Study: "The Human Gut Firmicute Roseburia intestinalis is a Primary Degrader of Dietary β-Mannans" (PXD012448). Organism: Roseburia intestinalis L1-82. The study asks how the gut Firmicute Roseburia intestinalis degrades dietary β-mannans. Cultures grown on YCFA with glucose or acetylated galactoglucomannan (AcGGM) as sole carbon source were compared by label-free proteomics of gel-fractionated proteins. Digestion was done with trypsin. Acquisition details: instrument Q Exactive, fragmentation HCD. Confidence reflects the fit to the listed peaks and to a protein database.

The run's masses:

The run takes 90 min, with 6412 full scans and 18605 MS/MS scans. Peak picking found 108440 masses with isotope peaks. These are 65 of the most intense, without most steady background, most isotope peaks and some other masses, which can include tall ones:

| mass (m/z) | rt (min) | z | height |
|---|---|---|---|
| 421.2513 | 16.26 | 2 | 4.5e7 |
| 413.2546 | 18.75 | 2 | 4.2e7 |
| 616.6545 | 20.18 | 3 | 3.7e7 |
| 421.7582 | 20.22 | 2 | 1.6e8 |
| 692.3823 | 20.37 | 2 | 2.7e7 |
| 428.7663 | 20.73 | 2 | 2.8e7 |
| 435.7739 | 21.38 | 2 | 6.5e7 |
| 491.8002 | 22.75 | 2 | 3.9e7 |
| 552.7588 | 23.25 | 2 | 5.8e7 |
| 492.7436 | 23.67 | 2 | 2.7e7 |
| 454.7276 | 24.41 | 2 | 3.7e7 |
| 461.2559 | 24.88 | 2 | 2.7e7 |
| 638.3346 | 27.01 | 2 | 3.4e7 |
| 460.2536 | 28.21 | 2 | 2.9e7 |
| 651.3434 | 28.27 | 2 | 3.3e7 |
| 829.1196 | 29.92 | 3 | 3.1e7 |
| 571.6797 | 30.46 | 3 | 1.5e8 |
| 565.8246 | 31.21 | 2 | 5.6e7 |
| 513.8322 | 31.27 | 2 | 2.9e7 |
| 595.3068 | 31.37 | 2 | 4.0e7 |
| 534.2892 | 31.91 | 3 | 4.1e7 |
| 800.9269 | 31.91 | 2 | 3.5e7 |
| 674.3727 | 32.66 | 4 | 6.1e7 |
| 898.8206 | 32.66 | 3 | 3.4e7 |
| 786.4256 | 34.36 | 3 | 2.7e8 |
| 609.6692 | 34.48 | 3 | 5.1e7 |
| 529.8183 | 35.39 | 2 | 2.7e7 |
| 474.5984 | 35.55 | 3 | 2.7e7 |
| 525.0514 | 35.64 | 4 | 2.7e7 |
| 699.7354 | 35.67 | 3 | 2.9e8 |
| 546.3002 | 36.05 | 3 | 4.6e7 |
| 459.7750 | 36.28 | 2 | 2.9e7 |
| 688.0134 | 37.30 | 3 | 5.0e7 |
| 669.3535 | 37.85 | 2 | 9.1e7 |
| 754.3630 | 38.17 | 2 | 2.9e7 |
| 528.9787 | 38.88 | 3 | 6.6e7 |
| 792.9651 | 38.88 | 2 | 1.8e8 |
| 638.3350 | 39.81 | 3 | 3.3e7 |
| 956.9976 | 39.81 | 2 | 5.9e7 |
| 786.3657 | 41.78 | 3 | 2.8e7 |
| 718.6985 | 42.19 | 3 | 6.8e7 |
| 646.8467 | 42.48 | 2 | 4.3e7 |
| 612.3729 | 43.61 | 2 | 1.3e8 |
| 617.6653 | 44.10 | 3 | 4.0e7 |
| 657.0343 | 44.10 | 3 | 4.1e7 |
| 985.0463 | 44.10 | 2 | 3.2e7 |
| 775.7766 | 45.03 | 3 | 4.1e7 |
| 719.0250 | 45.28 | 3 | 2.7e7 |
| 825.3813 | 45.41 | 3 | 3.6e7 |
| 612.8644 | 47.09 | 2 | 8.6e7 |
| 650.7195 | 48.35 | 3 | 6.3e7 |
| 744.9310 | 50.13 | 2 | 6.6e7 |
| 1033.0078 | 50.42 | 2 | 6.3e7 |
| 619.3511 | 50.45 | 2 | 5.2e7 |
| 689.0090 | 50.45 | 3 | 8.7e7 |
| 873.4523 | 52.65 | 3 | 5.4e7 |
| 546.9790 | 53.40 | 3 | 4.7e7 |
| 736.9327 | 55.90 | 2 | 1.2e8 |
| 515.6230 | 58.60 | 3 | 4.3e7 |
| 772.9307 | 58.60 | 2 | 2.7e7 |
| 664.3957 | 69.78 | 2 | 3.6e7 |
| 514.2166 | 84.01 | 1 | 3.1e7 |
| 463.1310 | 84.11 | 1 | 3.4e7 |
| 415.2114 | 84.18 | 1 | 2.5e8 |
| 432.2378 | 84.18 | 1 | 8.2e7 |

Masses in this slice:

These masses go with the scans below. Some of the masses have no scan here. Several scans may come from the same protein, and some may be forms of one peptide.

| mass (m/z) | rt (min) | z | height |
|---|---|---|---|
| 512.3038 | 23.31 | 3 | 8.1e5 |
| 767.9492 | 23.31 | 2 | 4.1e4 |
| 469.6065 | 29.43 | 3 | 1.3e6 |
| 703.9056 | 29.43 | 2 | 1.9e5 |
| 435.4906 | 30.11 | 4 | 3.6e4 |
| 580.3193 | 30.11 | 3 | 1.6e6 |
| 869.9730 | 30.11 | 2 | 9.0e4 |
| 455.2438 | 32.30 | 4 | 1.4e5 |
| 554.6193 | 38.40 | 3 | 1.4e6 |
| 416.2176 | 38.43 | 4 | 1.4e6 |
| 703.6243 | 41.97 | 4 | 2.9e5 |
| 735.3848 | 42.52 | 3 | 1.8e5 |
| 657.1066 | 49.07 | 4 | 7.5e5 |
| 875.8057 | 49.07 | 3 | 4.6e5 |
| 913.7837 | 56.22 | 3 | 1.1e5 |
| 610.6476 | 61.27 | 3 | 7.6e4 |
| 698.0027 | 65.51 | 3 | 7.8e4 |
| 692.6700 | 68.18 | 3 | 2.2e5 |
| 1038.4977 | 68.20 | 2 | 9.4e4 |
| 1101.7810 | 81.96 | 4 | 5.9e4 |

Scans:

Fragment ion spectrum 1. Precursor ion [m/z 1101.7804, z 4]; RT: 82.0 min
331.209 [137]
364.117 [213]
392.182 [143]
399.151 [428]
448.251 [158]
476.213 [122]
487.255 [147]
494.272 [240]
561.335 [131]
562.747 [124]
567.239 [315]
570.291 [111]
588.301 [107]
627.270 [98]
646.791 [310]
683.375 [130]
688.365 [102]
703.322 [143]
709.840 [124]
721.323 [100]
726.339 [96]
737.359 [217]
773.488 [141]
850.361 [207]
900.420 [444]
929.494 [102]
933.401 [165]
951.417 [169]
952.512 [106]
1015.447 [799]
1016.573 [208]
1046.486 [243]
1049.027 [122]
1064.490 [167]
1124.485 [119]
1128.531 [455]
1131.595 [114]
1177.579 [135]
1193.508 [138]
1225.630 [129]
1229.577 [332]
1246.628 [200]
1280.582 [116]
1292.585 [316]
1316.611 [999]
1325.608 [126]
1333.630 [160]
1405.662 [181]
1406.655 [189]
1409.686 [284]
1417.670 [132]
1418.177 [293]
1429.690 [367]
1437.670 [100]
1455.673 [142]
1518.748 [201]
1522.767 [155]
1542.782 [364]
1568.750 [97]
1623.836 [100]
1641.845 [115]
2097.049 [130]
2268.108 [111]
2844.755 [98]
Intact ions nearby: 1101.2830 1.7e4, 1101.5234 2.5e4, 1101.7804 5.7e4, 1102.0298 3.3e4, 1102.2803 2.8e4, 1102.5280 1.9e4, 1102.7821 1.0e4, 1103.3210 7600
Peak assignments: none made
Hits: no reliable match

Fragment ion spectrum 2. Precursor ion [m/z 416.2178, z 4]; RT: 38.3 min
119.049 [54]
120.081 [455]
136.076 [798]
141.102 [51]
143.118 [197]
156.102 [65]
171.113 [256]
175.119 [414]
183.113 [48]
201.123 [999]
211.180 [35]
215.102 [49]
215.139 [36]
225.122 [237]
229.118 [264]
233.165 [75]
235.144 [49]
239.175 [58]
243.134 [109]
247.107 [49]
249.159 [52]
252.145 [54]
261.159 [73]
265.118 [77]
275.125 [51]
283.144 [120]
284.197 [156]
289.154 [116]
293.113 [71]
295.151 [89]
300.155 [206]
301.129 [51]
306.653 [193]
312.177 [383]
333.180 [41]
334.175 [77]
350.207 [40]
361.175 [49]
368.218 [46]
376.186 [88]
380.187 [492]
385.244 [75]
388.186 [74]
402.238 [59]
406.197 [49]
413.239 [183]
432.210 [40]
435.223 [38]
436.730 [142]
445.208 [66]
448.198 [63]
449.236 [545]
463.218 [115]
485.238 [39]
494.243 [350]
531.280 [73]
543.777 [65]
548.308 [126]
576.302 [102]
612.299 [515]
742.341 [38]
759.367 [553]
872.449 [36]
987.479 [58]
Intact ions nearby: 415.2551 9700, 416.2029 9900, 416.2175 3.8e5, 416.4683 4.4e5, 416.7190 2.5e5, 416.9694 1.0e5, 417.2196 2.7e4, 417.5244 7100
Peak assignments: imm F = 120.081 | imm Y = 136.076 | a2 = 143.118 | b2 = 171.113 | y1 = 175.119 | internal DI-CO = 201.123 | internal VD = 215.102 | internal LE-CO = 215.139 | y3++ = 225.122 | internal DI = 229.118 | internal IF-CO = 233.165 | internal LE = 243.134 | internal IF = 261.159 | internal EY-CO = 265.118 | internal HH = 275.125 | b3 = 284.197 | internal EY = 293.113 | y2-NH3 = 295.151 | internal GLE = 300.155 | internal YH = 301.129 | y4++ = 306.653 | y2 = 312.177 | internal DIF = 376.186 | y5++ = 380.187 | a4 = 385.244 | internal LEY-H2O = 388.186 | internal LEY = 406.197 | b4 = 413.239 | y3-NH3 = 432.210 | y6++ = 436.730 | internal FYH = 448.198 | y3 = 449.236 | internal GLEY = 463.218 | y7-H2O++ = 485.238 | y7++ = 494.243 | y8++ = 543.777 | a5 = 548.308 | b5 = 576.302 | y4 = 612.299 | y5-NH3 = 742.341 | y5 = 759.367 | y6 = 872.449 | y7 = 987.479
Hits: {"LGLEYVDIFYHHR": 0.99}
From: L-glyceraldehyde 3-phosphate reductase (gpr_2, C7G8F9)

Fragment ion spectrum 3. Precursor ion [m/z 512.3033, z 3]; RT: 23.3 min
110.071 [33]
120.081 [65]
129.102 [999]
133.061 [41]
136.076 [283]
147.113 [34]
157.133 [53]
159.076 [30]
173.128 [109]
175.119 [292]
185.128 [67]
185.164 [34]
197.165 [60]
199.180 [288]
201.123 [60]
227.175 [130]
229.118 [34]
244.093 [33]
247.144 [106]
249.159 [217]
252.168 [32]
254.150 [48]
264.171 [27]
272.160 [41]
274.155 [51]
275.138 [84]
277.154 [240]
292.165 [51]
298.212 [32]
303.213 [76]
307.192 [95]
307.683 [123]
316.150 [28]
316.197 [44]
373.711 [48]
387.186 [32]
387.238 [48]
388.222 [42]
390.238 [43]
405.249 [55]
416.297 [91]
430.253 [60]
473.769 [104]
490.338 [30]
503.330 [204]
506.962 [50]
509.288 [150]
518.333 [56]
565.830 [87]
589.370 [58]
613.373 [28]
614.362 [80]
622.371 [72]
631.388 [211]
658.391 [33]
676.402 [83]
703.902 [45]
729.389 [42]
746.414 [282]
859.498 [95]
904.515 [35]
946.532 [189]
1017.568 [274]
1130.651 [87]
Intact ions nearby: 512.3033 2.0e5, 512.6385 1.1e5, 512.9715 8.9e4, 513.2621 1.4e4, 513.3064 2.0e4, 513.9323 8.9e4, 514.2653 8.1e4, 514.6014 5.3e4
Peak assignments: imm Y = 136.076 | internal IA-CO = 157.133 | internal AS = 159.076 | internal SL-CO = 173.128 | y1 = 175.119 | internal IA = 185.128 | internal LI-CO = 199.180 | internal SL = 201.123 | internal LI = 227.175 | internal LD = 229.118 | internal DQ = 244.093 | internal YL-CO = 249.159 | y4++ = 252.168 | internal IAS-H2O = 254.150 | a2 = 264.171 | internal IAS = 272.160 | b2-H2O = 274.155 | b2-NH3 = 275.138 | internal YL = 277.154 | b2 = 292.165 | internal LIA = 298.212 | y2 = 303.213 | y5-H2O++ = 307.192 | y5-NH3++ = 307.683 | internal SLD = 316.150 | y5++ = 316.197 | y6++ = 373.711 | internal ASLD = 387.186 | b3-H2O = 387.238 | b3-NH3 = 388.222 | internal YLI = 390.238 | b3 = 405.249 | y3 = 416.297 | y7++ = 430.253 | y8++ = 473.769 | a4 = 490.338 | y4 = 503.330 | y9++ = 509.288 | b4 = 518.333 | y10++ = 565.830 | b5 = 589.370 | y5-H2O = 613.373 | y5-NH3 = 614.362 | y11++ = 622.371 | y5 = 631.388 | b6-H2O = 658.391 | b6 = 676.402 | y12++ = 703.902 | y6-NH3 = 729.389 | y6 = 746.414 | y7 = 859.498 | b8 = 904.515 | y8 = 946.532 | y9 = 1017.568 | y10 = 1130.651
Hits: {"KYLIASLDQSLKR": 0.99}
From: L-glyceraldehyde 3-phosphate reductase (gpr_2, C7G8F9)

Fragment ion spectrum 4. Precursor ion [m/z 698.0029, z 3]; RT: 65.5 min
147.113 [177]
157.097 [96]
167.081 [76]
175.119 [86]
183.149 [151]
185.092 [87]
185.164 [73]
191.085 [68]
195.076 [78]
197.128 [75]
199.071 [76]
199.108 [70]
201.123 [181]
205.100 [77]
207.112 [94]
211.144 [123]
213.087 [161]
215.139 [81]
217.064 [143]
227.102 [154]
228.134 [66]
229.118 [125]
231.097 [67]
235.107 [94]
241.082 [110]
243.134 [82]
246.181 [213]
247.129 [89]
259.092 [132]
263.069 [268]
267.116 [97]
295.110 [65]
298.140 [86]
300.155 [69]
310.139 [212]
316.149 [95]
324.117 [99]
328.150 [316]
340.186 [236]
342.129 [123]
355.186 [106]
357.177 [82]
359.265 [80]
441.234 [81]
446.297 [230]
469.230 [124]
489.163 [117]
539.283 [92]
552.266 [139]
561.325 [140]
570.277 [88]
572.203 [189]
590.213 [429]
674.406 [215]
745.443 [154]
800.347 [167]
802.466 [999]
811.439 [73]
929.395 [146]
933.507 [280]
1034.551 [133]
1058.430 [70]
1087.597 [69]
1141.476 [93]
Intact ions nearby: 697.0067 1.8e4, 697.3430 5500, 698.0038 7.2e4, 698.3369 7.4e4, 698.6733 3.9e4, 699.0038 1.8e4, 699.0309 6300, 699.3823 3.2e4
Peak assignments: y1 = 147.113 | internal PL-CO = 183.149 | internal DP-CO = 185.092 | b2-CH4SO = 199.071 | internal TP = 199.108 | internal SI = 201.123 | internal PL = 211.144 | internal DP = 213.087 | y4-NH3++ = 215.139 | internal PE = 227.102 | internal LD = 229.118 | internal ET = 231.097 | internal EE-H2O = 241.082 | internal LE = 243.134 | y2 = 246.181 | internal EE = 259.092 | b2 = 263.069 | internal LDS-H2O = 298.140 | internal ALD = 300.155 | internal PET-H2O = 310.139 | internal LDS = 316.149 | internal DPE-H2O = 324.117 | internal PET = 328.150 | internal PLE = 340.186 | internal DPE = 342.129 | internal GALD = 357.177 | y3 = 359.265 | internal ETPL = 441.234 | y4 = 446.297 | internal PLEE = 469.230 | b4 = 489.163 | y5 = 561.325 | internal PLEET = 570.277 | b5-H2O = 572.203 | b5 = 590.213 | y6 = 674.406 | y7 = 745.443 | b7 = 800.347 | y8 = 802.466 | b8 = 929.395 | y9 = 933.507 | y10 = 1034.551 | b9 = 1058.430 | b10-H2O = 1141.476
Hits: {"M(ox)DPETPLEETMGALDSIVK": 0.99}
From: L-glyceraldehyde 3-phosphate reductase (gpr_2, C7G8F9)

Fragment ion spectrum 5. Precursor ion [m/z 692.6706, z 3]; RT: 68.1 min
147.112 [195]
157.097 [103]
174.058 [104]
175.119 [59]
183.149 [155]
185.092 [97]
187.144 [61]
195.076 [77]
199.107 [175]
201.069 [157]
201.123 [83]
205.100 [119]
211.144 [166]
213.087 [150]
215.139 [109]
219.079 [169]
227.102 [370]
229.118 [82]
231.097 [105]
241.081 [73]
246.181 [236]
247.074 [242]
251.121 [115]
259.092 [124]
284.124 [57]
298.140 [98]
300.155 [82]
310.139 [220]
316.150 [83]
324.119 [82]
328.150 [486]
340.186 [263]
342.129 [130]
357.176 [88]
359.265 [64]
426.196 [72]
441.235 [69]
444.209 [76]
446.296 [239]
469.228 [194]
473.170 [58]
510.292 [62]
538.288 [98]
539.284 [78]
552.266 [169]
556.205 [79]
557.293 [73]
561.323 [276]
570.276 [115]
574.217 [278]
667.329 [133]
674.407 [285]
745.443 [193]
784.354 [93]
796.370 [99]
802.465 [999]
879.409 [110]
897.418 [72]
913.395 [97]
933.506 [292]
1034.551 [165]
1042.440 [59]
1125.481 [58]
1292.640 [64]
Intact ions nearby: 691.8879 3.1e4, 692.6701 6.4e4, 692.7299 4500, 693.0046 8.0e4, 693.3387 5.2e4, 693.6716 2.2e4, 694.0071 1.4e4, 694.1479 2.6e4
Against scan 4, this peptide measures about 16.00 Da lighter. The peaks in common include scan 4's y3, y4, y5, y6, y7, y8, y9 and y10. Shifted by that mass: scan 4's b2 to 247.074, b4 to 473.170, b5 to 574.217, b7 to 784.354, b8 to 913.395.
Peak assignments: y1 = 147.112 | internal PL-CO = 183.149 | internal DP-CO = 185.092 | internal TP = 199.107 | internal SI = 201.123 | internal PL = 211.144 | internal DP = 213.087 | y4-NH3++ = 215.139 | a2 = 219.079 | internal PE = 227.102 | internal LD = 229.118 | internal ET = 231.097 | internal EE-H2O = 241.081 | y2 = 246.181 | b2 = 247.074 | internal EE = 259.092 | internal LDS-H2O = 298.140 | internal ALD = 300.155 | internal PET-H2O = 310.139 | internal LDS = 316.150 | internal DPE-H2O = 324.119 | internal PET = 328.150 | internal PLE = 340.186 | internal DPE = 342.129 | internal GALD = 357.176 | y3 = 359.265 | internal ETPL = 441.235 | y4 = 446.296 | internal PLEE = 469.228 | b4 = 473.170 | internal PETPL = 538.288 | b5-H2O = 556.205 | y5 = 561.323 | internal PLEET = 570.276 | b5 = 574.217 | internal PETPLE = 667.329 | y6 = 674.407 | y7 = 745.443 | b7 = 784.354 | y8 = 802.465 | b8 = 913.395 | y9 = 933.506 | y10 = 1034.551 | b9 = 1042.440 | b10-H2O = 1125.481 | y12 = 1292.640
Hits: {"MDPETPLEETMGALDSIVK": 0.99}
From: L-glyceraldehyde 3-phosphate reductase (gpr_2, C7G8F9)

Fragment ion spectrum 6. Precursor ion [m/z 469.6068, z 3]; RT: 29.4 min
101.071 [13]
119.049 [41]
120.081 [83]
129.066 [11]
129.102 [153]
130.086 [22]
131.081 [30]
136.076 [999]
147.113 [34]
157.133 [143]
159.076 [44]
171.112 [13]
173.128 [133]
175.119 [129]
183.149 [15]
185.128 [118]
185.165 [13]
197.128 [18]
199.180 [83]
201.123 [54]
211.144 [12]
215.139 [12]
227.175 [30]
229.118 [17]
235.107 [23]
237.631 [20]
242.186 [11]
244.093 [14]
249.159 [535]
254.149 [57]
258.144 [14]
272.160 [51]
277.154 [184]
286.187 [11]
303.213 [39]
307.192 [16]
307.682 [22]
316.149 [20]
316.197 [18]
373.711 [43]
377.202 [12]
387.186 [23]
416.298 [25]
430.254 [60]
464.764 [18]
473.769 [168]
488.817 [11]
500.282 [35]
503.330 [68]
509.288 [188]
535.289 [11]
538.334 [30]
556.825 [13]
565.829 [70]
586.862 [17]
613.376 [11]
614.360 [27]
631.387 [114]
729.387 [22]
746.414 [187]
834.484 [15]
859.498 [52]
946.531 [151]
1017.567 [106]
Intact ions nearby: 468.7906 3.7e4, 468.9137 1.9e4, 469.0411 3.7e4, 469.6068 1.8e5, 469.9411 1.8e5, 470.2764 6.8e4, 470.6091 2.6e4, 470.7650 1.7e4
Compared with scan 3, the neutral mass is about 128.09 Da lighter. The peaks in common include that scan's y6++, y7, y7++, y8, y8++, y9, y9++ and y10++. Shifted by that mass: that scan's b3 to 277.154 (b2 here).
Peak assignments: imm Q = 101.071 | internal AS-CO = 131.081 | imm Y = 136.076 | internal IA-CO = 157.133 | internal AS = 159.076 | internal SL-CO = 173.128 | y1 = 175.119 | internal IA = 185.128 | internal LI-CO = 199.180 | internal SL = 201.123 | internal LI = 227.175 | internal LD = 229.118 | internal LK = 242.186 | internal DQ = 244.093 | a2 = 249.159 | internal IAS-H2O = 254.149 | internal IAS = 272.160 | b2 = 277.154 | y2-NH3 = 286.187 | y2 = 303.213 | y5-H2O++ = 307.192 | y5-NH3++ = 307.682 | internal SLD = 316.149 | y5++ = 316.197 | y6++ = 373.711 | internal ASLD = 387.186 | y3 = 416.298 | y7++ = 430.254 | y8-H2O++ = 464.764 | y8++ = 473.769 | y9-H2O++ = 500.282 | y4 = 503.330 | y9++ = 509.288 | y10-H2O++ = 556.825 | y10++ = 565.829 | y5-H2O = 613.376 | y5-NH3 = 614.360 | y5 = 631.387 | y6-NH3 = 729.387 | y6 = 746.414 | y7 = 859.498 | y8 = 946.531 | y9 = 1017.567
Hits: {"YLIASLDQSLKR": 0.99}
From: L-glyceraldehyde 3-phosphate reductase (gpr_2, C7G8F9)

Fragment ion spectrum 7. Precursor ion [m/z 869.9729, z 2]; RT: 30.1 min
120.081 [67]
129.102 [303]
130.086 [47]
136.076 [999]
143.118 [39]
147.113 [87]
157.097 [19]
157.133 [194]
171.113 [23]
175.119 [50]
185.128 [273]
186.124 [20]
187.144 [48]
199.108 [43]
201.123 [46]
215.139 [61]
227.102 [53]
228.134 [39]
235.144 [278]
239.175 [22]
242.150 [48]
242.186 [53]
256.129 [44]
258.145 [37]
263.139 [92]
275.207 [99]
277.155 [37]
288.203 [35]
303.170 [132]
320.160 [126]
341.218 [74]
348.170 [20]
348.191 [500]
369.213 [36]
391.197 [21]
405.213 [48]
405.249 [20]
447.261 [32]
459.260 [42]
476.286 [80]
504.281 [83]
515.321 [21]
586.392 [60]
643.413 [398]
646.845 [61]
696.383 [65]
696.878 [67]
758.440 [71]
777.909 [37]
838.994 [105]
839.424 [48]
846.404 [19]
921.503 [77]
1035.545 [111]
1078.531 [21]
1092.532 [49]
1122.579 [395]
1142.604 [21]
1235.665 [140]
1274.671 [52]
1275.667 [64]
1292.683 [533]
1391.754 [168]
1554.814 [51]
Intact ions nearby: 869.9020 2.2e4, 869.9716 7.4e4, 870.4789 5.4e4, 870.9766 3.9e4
Peak assignments: y1-H2O = 129.102 | y1-NH3 = 130.086 | imm Y = 136.076 | internal GL-CO = 143.118 | y1 = 147.113 | internal VG = 157.097 | a2 = 157.133 | internal GL = 171.113 | b2 = 185.128 | internal TL-CO = 187.144 | internal PT = 199.108 | internal LS = 201.123 | internal TL = 215.139 | internal YV-CO = 235.144 | internal LK = 242.186 | internal GPT = 256.129 | internal GLS = 258.145 | internal YV = 263.139 | y2 = 275.207 | internal LY = 277.155 | internal YVG = 320.160 | b3 = 348.191 | internal GPTL = 369.213 | b4 = 447.261 | a5 = 476.286 | b5 = 504.281 | y5 = 586.392 | y6 = 643.413 | y12++ = 646.845 | y13++ = 696.383 | y13++ M+1 = 696.878 | y7 = 758.440 | y14++ = 777.909 | y8 = 921.503 | y9 = 1035.545 | y10 = 1122.579 | y11 = 1235.665 | y12-H2O = 1274.671 | y12-NH3 = 1275.667 | y12 = 1292.683 | y13 = 1391.754 | y14 = 1554.814
Hits: {"ALYVGLSNYDGPTLKK": 0.99}
From: L-glyceraldehyde 3-phosphate reductase (gpr_2, C7G8F9)

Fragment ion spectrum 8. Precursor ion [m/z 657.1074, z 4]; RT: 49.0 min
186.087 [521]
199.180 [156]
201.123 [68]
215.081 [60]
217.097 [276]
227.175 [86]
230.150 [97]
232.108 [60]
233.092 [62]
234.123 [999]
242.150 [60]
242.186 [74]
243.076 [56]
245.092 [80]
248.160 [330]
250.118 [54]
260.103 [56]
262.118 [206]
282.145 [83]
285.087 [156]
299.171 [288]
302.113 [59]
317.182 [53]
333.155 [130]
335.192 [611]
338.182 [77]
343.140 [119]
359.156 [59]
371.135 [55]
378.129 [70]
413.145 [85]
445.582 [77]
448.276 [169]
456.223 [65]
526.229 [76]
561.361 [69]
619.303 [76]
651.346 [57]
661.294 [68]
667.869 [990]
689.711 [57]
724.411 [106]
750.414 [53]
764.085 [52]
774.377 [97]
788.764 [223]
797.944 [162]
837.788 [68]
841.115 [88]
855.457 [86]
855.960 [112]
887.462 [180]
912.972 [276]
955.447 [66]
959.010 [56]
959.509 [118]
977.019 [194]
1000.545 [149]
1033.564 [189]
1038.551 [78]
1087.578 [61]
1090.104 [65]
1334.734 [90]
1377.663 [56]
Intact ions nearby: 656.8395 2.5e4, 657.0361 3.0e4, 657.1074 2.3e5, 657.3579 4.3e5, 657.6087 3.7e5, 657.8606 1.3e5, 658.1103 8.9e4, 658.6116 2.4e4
Peak assignments: internal GQ = 186.087 | internal IL-CO = 199.180 | internal IS = 201.123 | internal IL = 227.175 | y2-H2O = 230.150 | a2 = 234.123 | internal QI = 242.150 | internal LK = 242.186 | b2-NH3 = 245.092 | y2 = 248.160 | b2 = 262.118 | internal GQI = 299.171 | b3-NH3 = 302.113 | y3-H2O = 317.182 | internal FGQ = 333.155 | y3 = 335.192 | internal KDD = 359.156 | internal DDF = 378.129 | y11+++ = 445.582 | y4 = 448.276 | y5 = 561.361 | internal PYRDE = 661.294 | y11++ = 667.869 | y12++ = 724.411 | internal PYRDEL = 774.377 | y20+++ = 788.764 | y13++ = 797.944 | y21+++ = 837.788 | y14++ = 855.457 | y14++ M+1 = 855.960 | y15++ = 912.972 | y16++ = 977.019 | y17++ = 1033.564 | y18++ = 1090.104 | y11 = 1334.734
Hits: {"NFGQILKDDFLPYRDELLISTK": 0.99}
From: L-glyceraldehyde 3-phosphate reductase (gpr_2, C7G8F9)

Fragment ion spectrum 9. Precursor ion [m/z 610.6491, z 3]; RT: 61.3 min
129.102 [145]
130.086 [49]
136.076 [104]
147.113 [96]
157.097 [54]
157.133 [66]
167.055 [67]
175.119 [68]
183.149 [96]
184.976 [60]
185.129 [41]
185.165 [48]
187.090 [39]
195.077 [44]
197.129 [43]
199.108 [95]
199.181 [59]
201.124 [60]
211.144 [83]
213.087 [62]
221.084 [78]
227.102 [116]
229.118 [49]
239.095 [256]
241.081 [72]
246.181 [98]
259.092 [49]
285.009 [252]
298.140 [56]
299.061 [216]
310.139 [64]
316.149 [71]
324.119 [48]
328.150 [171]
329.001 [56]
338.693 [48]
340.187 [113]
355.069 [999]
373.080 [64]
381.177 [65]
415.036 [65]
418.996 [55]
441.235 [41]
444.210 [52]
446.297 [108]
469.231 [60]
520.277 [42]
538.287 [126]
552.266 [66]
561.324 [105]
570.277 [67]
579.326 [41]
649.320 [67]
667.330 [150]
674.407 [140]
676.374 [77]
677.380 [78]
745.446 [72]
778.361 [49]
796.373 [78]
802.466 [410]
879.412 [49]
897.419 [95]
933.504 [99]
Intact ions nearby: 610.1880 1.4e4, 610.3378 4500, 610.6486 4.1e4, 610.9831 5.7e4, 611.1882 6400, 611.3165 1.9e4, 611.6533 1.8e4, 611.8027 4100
Compared with scan 5, this peptide measures about 246.06 Da lighter. Shared peaks include that scan's y1, y2, y4, y5, y6, y7, y8 and y9. Shifted by that mass: scan 5's b4 to 227.102 (b2 here), b5 to 328.150 (b3 here), b7 to 538.287 (b5 here), b8 to 667.330 (b6 here), b9 to 796.373 (b7 here).
Peak assignments: y1-H2O = 129.102 | y1-NH3 = 130.086 | y1 = 147.113 | a2 = 199.108 | b2 = 227.102 | y2 = 246.181 | internal LDS-H2O = 298.140 | b3-H2O = 310.139 | internal LDS = 316.149 | b3 = 328.150 | internal PLE = 340.187 | internal ETPL = 441.235 | y4 = 446.297 | internal PLEE = 469.231 | b5-H2O = 520.277 | b5 = 538.287 | y5 = 561.324 | internal PLEET = 570.277 | b6-H2O = 649.320 | b6 = 667.330 | y6 = 674.407 | y7 = 745.446 | b7-H2O = 778.361 | b7 = 796.373 | y8 = 802.466 | b8-H2O = 879.412 | b8 = 897.419 | y9 = 933.504
Hits: {"PETPLEETMGALDSIVK": 0.99}
From: L-glyceraldehyde 3-phosphate reductase (gpr_2, C7G8F9)

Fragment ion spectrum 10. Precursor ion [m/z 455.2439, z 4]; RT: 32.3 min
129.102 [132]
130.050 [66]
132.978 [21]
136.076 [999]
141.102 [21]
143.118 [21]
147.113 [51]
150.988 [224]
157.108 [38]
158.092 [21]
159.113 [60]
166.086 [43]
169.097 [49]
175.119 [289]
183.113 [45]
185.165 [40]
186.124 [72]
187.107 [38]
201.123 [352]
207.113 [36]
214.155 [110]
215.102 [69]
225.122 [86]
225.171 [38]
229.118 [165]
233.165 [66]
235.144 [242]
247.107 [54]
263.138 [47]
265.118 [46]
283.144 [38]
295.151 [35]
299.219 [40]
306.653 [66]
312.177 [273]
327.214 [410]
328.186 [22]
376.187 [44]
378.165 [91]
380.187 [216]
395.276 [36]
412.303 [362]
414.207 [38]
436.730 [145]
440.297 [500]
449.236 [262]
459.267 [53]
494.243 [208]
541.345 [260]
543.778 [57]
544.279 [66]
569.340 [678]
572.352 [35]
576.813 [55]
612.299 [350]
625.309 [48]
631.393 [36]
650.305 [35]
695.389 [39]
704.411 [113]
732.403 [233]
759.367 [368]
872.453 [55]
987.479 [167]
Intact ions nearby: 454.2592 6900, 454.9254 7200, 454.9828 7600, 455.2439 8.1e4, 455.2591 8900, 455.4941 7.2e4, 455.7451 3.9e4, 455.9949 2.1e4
Compared with scan 2, the neutral mass is about 156.10 Da heavier. Shared peaks include scan 2's y4++, y5, y5++, y6, y6++, y7, y7++ and y8++. Moved by the same mass: scan 2's b2 to 327.214 (b3 here), b3 to 440.297 (b4 here), b4 to 569.340 (b5 here), b5 to 732.403 (b6 here).
Peak assignments: imm Y = 136.076 | y1-H2O = 157.108 | y1-NH3 = 158.092 | y1 = 175.119 | internal VD-CO = 187.107 | internal DI-CO = 201.123 | internal VD = 215.102 | y3++ = 225.122 | internal DI = 229.118 | internal YV-CO = 235.144 | internal YV = 263.138 | y2-NH3 = 295.151 | a3 = 299.219 | y4++ = 306.653 | y2 = 312.177 | b3 = 327.214 | internal VDI = 328.186 | internal DIF = 376.187 | internal YVD = 378.165 | y5++ = 380.187 | a4 = 412.303 | y6++ = 436.730 | b4 = 440.297 | y3 = 449.236 | y7++ = 494.243 | a5 = 541.345 | y8++ = 543.778 | y8++ M+1 = 544.279 | b5 = 569.340 | y4 = 612.299 | y9++ = 625.309 | a6 = 704.411 | b6 = 732.403 | y5 = 759.367 | y6 = 872.453 | y7 = 987.479
Hits: {"RLGLEYVDIFYHHR": 0.99}
From: L-glyceraldehyde 3-phosphate reductase (gpr_2, C7G8F9)

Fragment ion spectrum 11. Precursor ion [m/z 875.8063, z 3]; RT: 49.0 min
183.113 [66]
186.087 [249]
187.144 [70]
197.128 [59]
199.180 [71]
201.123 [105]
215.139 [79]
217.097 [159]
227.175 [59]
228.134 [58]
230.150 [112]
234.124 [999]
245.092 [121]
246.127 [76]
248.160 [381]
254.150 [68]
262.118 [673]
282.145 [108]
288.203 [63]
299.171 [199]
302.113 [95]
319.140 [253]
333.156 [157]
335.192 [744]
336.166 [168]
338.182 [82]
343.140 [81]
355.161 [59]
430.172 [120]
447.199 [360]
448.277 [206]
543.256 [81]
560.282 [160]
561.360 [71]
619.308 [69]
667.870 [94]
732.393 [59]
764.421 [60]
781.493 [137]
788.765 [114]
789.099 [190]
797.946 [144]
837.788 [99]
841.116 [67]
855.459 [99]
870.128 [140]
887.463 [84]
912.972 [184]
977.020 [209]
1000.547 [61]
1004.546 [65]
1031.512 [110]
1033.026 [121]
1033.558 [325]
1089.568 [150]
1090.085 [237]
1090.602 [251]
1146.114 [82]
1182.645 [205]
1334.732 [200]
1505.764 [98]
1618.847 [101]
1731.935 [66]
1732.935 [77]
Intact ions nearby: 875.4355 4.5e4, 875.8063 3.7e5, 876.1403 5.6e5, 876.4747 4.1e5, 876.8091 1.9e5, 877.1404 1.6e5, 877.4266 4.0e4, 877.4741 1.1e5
Same neutral mass as scan 8, in a different charge state and at about the same time. Shared peaks include scan 8's y11++, y13++, y14++, y15++, y16++, y17++, y20+++ and y21+++.
Peak assignments: internal IS-H2O = 183.113 | internal GQ = 186.087 | internal IL-CO = 199.180 | internal IS = 201.123 | internal IL = 227.175 | y2-H2O = 230.150 | a2 = 234.124 | b2-NH3 = 245.092 | y2 = 248.160 | b2 = 262.118 | internal GQI = 299.171 | b3-NH3 = 302.113 | b3 = 319.140 | internal FGQ = 333.156 | y3 = 335.192 | b4-NH3 = 430.172 | b4 = 447.199 | y4 = 448.277 | b5-NH3 = 543.256 | b5 = 560.282 | y5 = 561.360 | y11++ = 667.870 | y20+++ = 788.765 | y20+++ M+1 = 789.099 | y13++ = 797.946 | y21+++ = 837.788 | y14++ = 855.459 | precursor-NH3+++ = 870.128 | y15++ = 912.972 | y16++ = 977.020 | b9 = 1031.512 | b17++ = 1033.026 | y17++ = 1033.558 | b18++ = 1089.568 | b19++ = 1146.114 | y20++ = 1182.645 | y11 = 1334.732
Hits: {"NFGQILKDDFLPYRDELLISTK": 0.99}
From: L-glyceraldehyde 3-phosphate reductase (gpr_2, C7G8F9)

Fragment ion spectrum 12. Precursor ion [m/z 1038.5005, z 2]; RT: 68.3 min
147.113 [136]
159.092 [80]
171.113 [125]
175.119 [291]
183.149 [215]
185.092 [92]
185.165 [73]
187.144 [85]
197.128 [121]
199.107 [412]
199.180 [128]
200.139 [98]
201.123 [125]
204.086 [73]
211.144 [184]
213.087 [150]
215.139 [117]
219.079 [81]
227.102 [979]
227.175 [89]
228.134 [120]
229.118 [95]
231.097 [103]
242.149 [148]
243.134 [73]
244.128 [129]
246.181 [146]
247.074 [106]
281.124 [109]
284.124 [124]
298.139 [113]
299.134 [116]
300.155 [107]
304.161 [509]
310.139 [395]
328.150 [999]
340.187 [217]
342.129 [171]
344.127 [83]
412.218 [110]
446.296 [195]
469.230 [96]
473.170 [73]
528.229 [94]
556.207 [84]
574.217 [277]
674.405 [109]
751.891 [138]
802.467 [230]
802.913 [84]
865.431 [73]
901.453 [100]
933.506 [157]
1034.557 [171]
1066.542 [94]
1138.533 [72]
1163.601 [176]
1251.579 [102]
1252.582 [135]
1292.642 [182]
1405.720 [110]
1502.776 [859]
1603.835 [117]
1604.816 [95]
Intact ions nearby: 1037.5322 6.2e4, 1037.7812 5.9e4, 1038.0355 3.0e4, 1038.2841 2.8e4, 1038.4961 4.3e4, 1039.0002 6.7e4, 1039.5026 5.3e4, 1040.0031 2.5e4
The same neutral mass as scan 5, in a different charge state and at about the same time. Shared peaks include that scan's y1, y2, y4, y6, y8, y9, y10 and y12.
Peak assignments: y1 = 147.113 | a2 = 219.079 | internal GAL = 242.149 | y2 = 246.181 | b2 = 247.074 | internal ALD = 300.155 | internal PET-H2O = 310.139 | internal PET = 328.150 | internal PLE = 340.187 | internal DPE = 342.129 | b3 = 344.127 | y4 = 446.296 | internal PLEE = 469.230 | b4 = 473.170 | b5-H2O = 556.207 | b5 = 574.217 | y6 = 674.405 | y14++ = 751.891 | y8 = 802.467 | y9 = 933.506 | y10 = 1034.557 | y11 = 1163.601 | y12 = 1292.642 | y13 = 1405.720 | y14 = 1502.776 | y15 = 1603.835
Hits: {"MDPETPLEETMGALDSIVK": 0.99}
From: L-glyceraldehyde 3-phosphate reductase (gpr_2, C7G8F9)

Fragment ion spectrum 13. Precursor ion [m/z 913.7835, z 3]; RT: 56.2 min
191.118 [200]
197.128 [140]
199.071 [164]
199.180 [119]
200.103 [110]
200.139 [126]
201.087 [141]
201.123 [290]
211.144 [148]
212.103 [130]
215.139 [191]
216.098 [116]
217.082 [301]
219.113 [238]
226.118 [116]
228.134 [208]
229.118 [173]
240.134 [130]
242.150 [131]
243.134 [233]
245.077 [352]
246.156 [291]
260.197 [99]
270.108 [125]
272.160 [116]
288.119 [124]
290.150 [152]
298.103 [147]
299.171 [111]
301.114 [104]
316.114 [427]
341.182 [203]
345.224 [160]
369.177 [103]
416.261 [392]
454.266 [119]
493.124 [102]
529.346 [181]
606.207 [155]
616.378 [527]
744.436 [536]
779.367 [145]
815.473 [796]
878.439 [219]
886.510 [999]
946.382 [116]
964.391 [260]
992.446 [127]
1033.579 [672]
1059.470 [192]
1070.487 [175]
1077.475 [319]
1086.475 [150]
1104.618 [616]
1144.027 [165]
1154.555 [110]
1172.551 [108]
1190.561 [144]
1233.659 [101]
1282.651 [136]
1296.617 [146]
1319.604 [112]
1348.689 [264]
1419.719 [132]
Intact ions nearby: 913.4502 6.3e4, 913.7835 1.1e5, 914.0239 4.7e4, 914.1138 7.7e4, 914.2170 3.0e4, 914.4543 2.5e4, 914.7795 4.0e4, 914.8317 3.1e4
Peak assignments: none made
Hits: not identified

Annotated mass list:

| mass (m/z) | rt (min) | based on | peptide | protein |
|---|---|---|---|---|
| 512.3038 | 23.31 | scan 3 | KYLIASLDQSLKR | L-glyceraldehyde 3-phosphate reductase (C7G8F9) |
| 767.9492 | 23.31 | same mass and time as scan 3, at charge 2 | KYLIASLDQSLKR | L-glyceraldehyde 3-phosphate reductase (C7G8F9) |
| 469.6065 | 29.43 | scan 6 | YLIASLDQSLKR | L-glyceraldehyde 3-phosphate reductase (C7G8F9) |
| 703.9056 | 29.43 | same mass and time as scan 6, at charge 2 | YLIASLDQSLKR | L-glyceraldehyde 3-phosphate reductase (C7G8F9) |
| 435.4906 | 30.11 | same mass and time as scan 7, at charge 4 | ALYVGLSNYDGPTLKK | L-glyceraldehyde 3-phosphate reductase (C7G8F9) |
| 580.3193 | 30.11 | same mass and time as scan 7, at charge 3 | ALYVGLSNYDGPTLKK | L-glyceraldehyde 3-phosphate reductase (C7G8F9) |
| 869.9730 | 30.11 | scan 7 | ALYVGLSNYDGPTLKK | L-glyceraldehyde 3-phosphate reductase (C7G8F9) |
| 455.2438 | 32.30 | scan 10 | RLGLEYVDIFYHHR | L-glyceraldehyde 3-phosphate reductase (C7G8F9) |
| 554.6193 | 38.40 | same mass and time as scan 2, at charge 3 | LGLEYVDIFYHHR | L-glyceraldehyde 3-phosphate reductase (C7G8F9) |
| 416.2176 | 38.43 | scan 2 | LGLEYVDIFYHHR | L-glyceraldehyde 3-phosphate reductase (C7G8F9) |
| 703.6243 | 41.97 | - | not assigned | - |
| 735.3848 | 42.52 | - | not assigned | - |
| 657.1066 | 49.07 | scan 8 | NFGQILKDDFLPYRDELLISTK | L-glyceraldehyde 3-phosphate reductase (C7G8F9) |
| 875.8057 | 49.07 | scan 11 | NFGQILKDDFLPYRDELLISTK | L-glyceraldehyde 3-phosphate reductase (C7G8F9) |
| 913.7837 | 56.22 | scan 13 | not assigned | - |
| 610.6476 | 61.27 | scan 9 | PETPLEETMGALDSIVK | L-glyceraldehyde 3-phosphate reductase (C7G8F9) |
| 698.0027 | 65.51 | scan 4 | M(ox)DPETPLEETMGALDSIVK | L-glyceraldehyde 3-phosphate reductase (C7G8F9) |
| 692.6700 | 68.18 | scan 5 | MDPETPLEETMGALDSIVK | L-glyceraldehyde 3-phosphate reductase (C7G8F9) |
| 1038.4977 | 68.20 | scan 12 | MDPETPLEETMGALDSIVK | L-glyceraldehyde 3-phosphate reductase (C7G8F9) |
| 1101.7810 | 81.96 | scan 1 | not assigned | - |

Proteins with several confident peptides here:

- Scans 2, 3, 4, 5, 6, 7, 8, 9, 10, 11 and 12: 8 peptides of L-glyceraldehyde 3-phosphate reductase (gpr_2, C7G8F9). These scans cover residues 75-96, 113-157 and 161-176 of its 329 residues.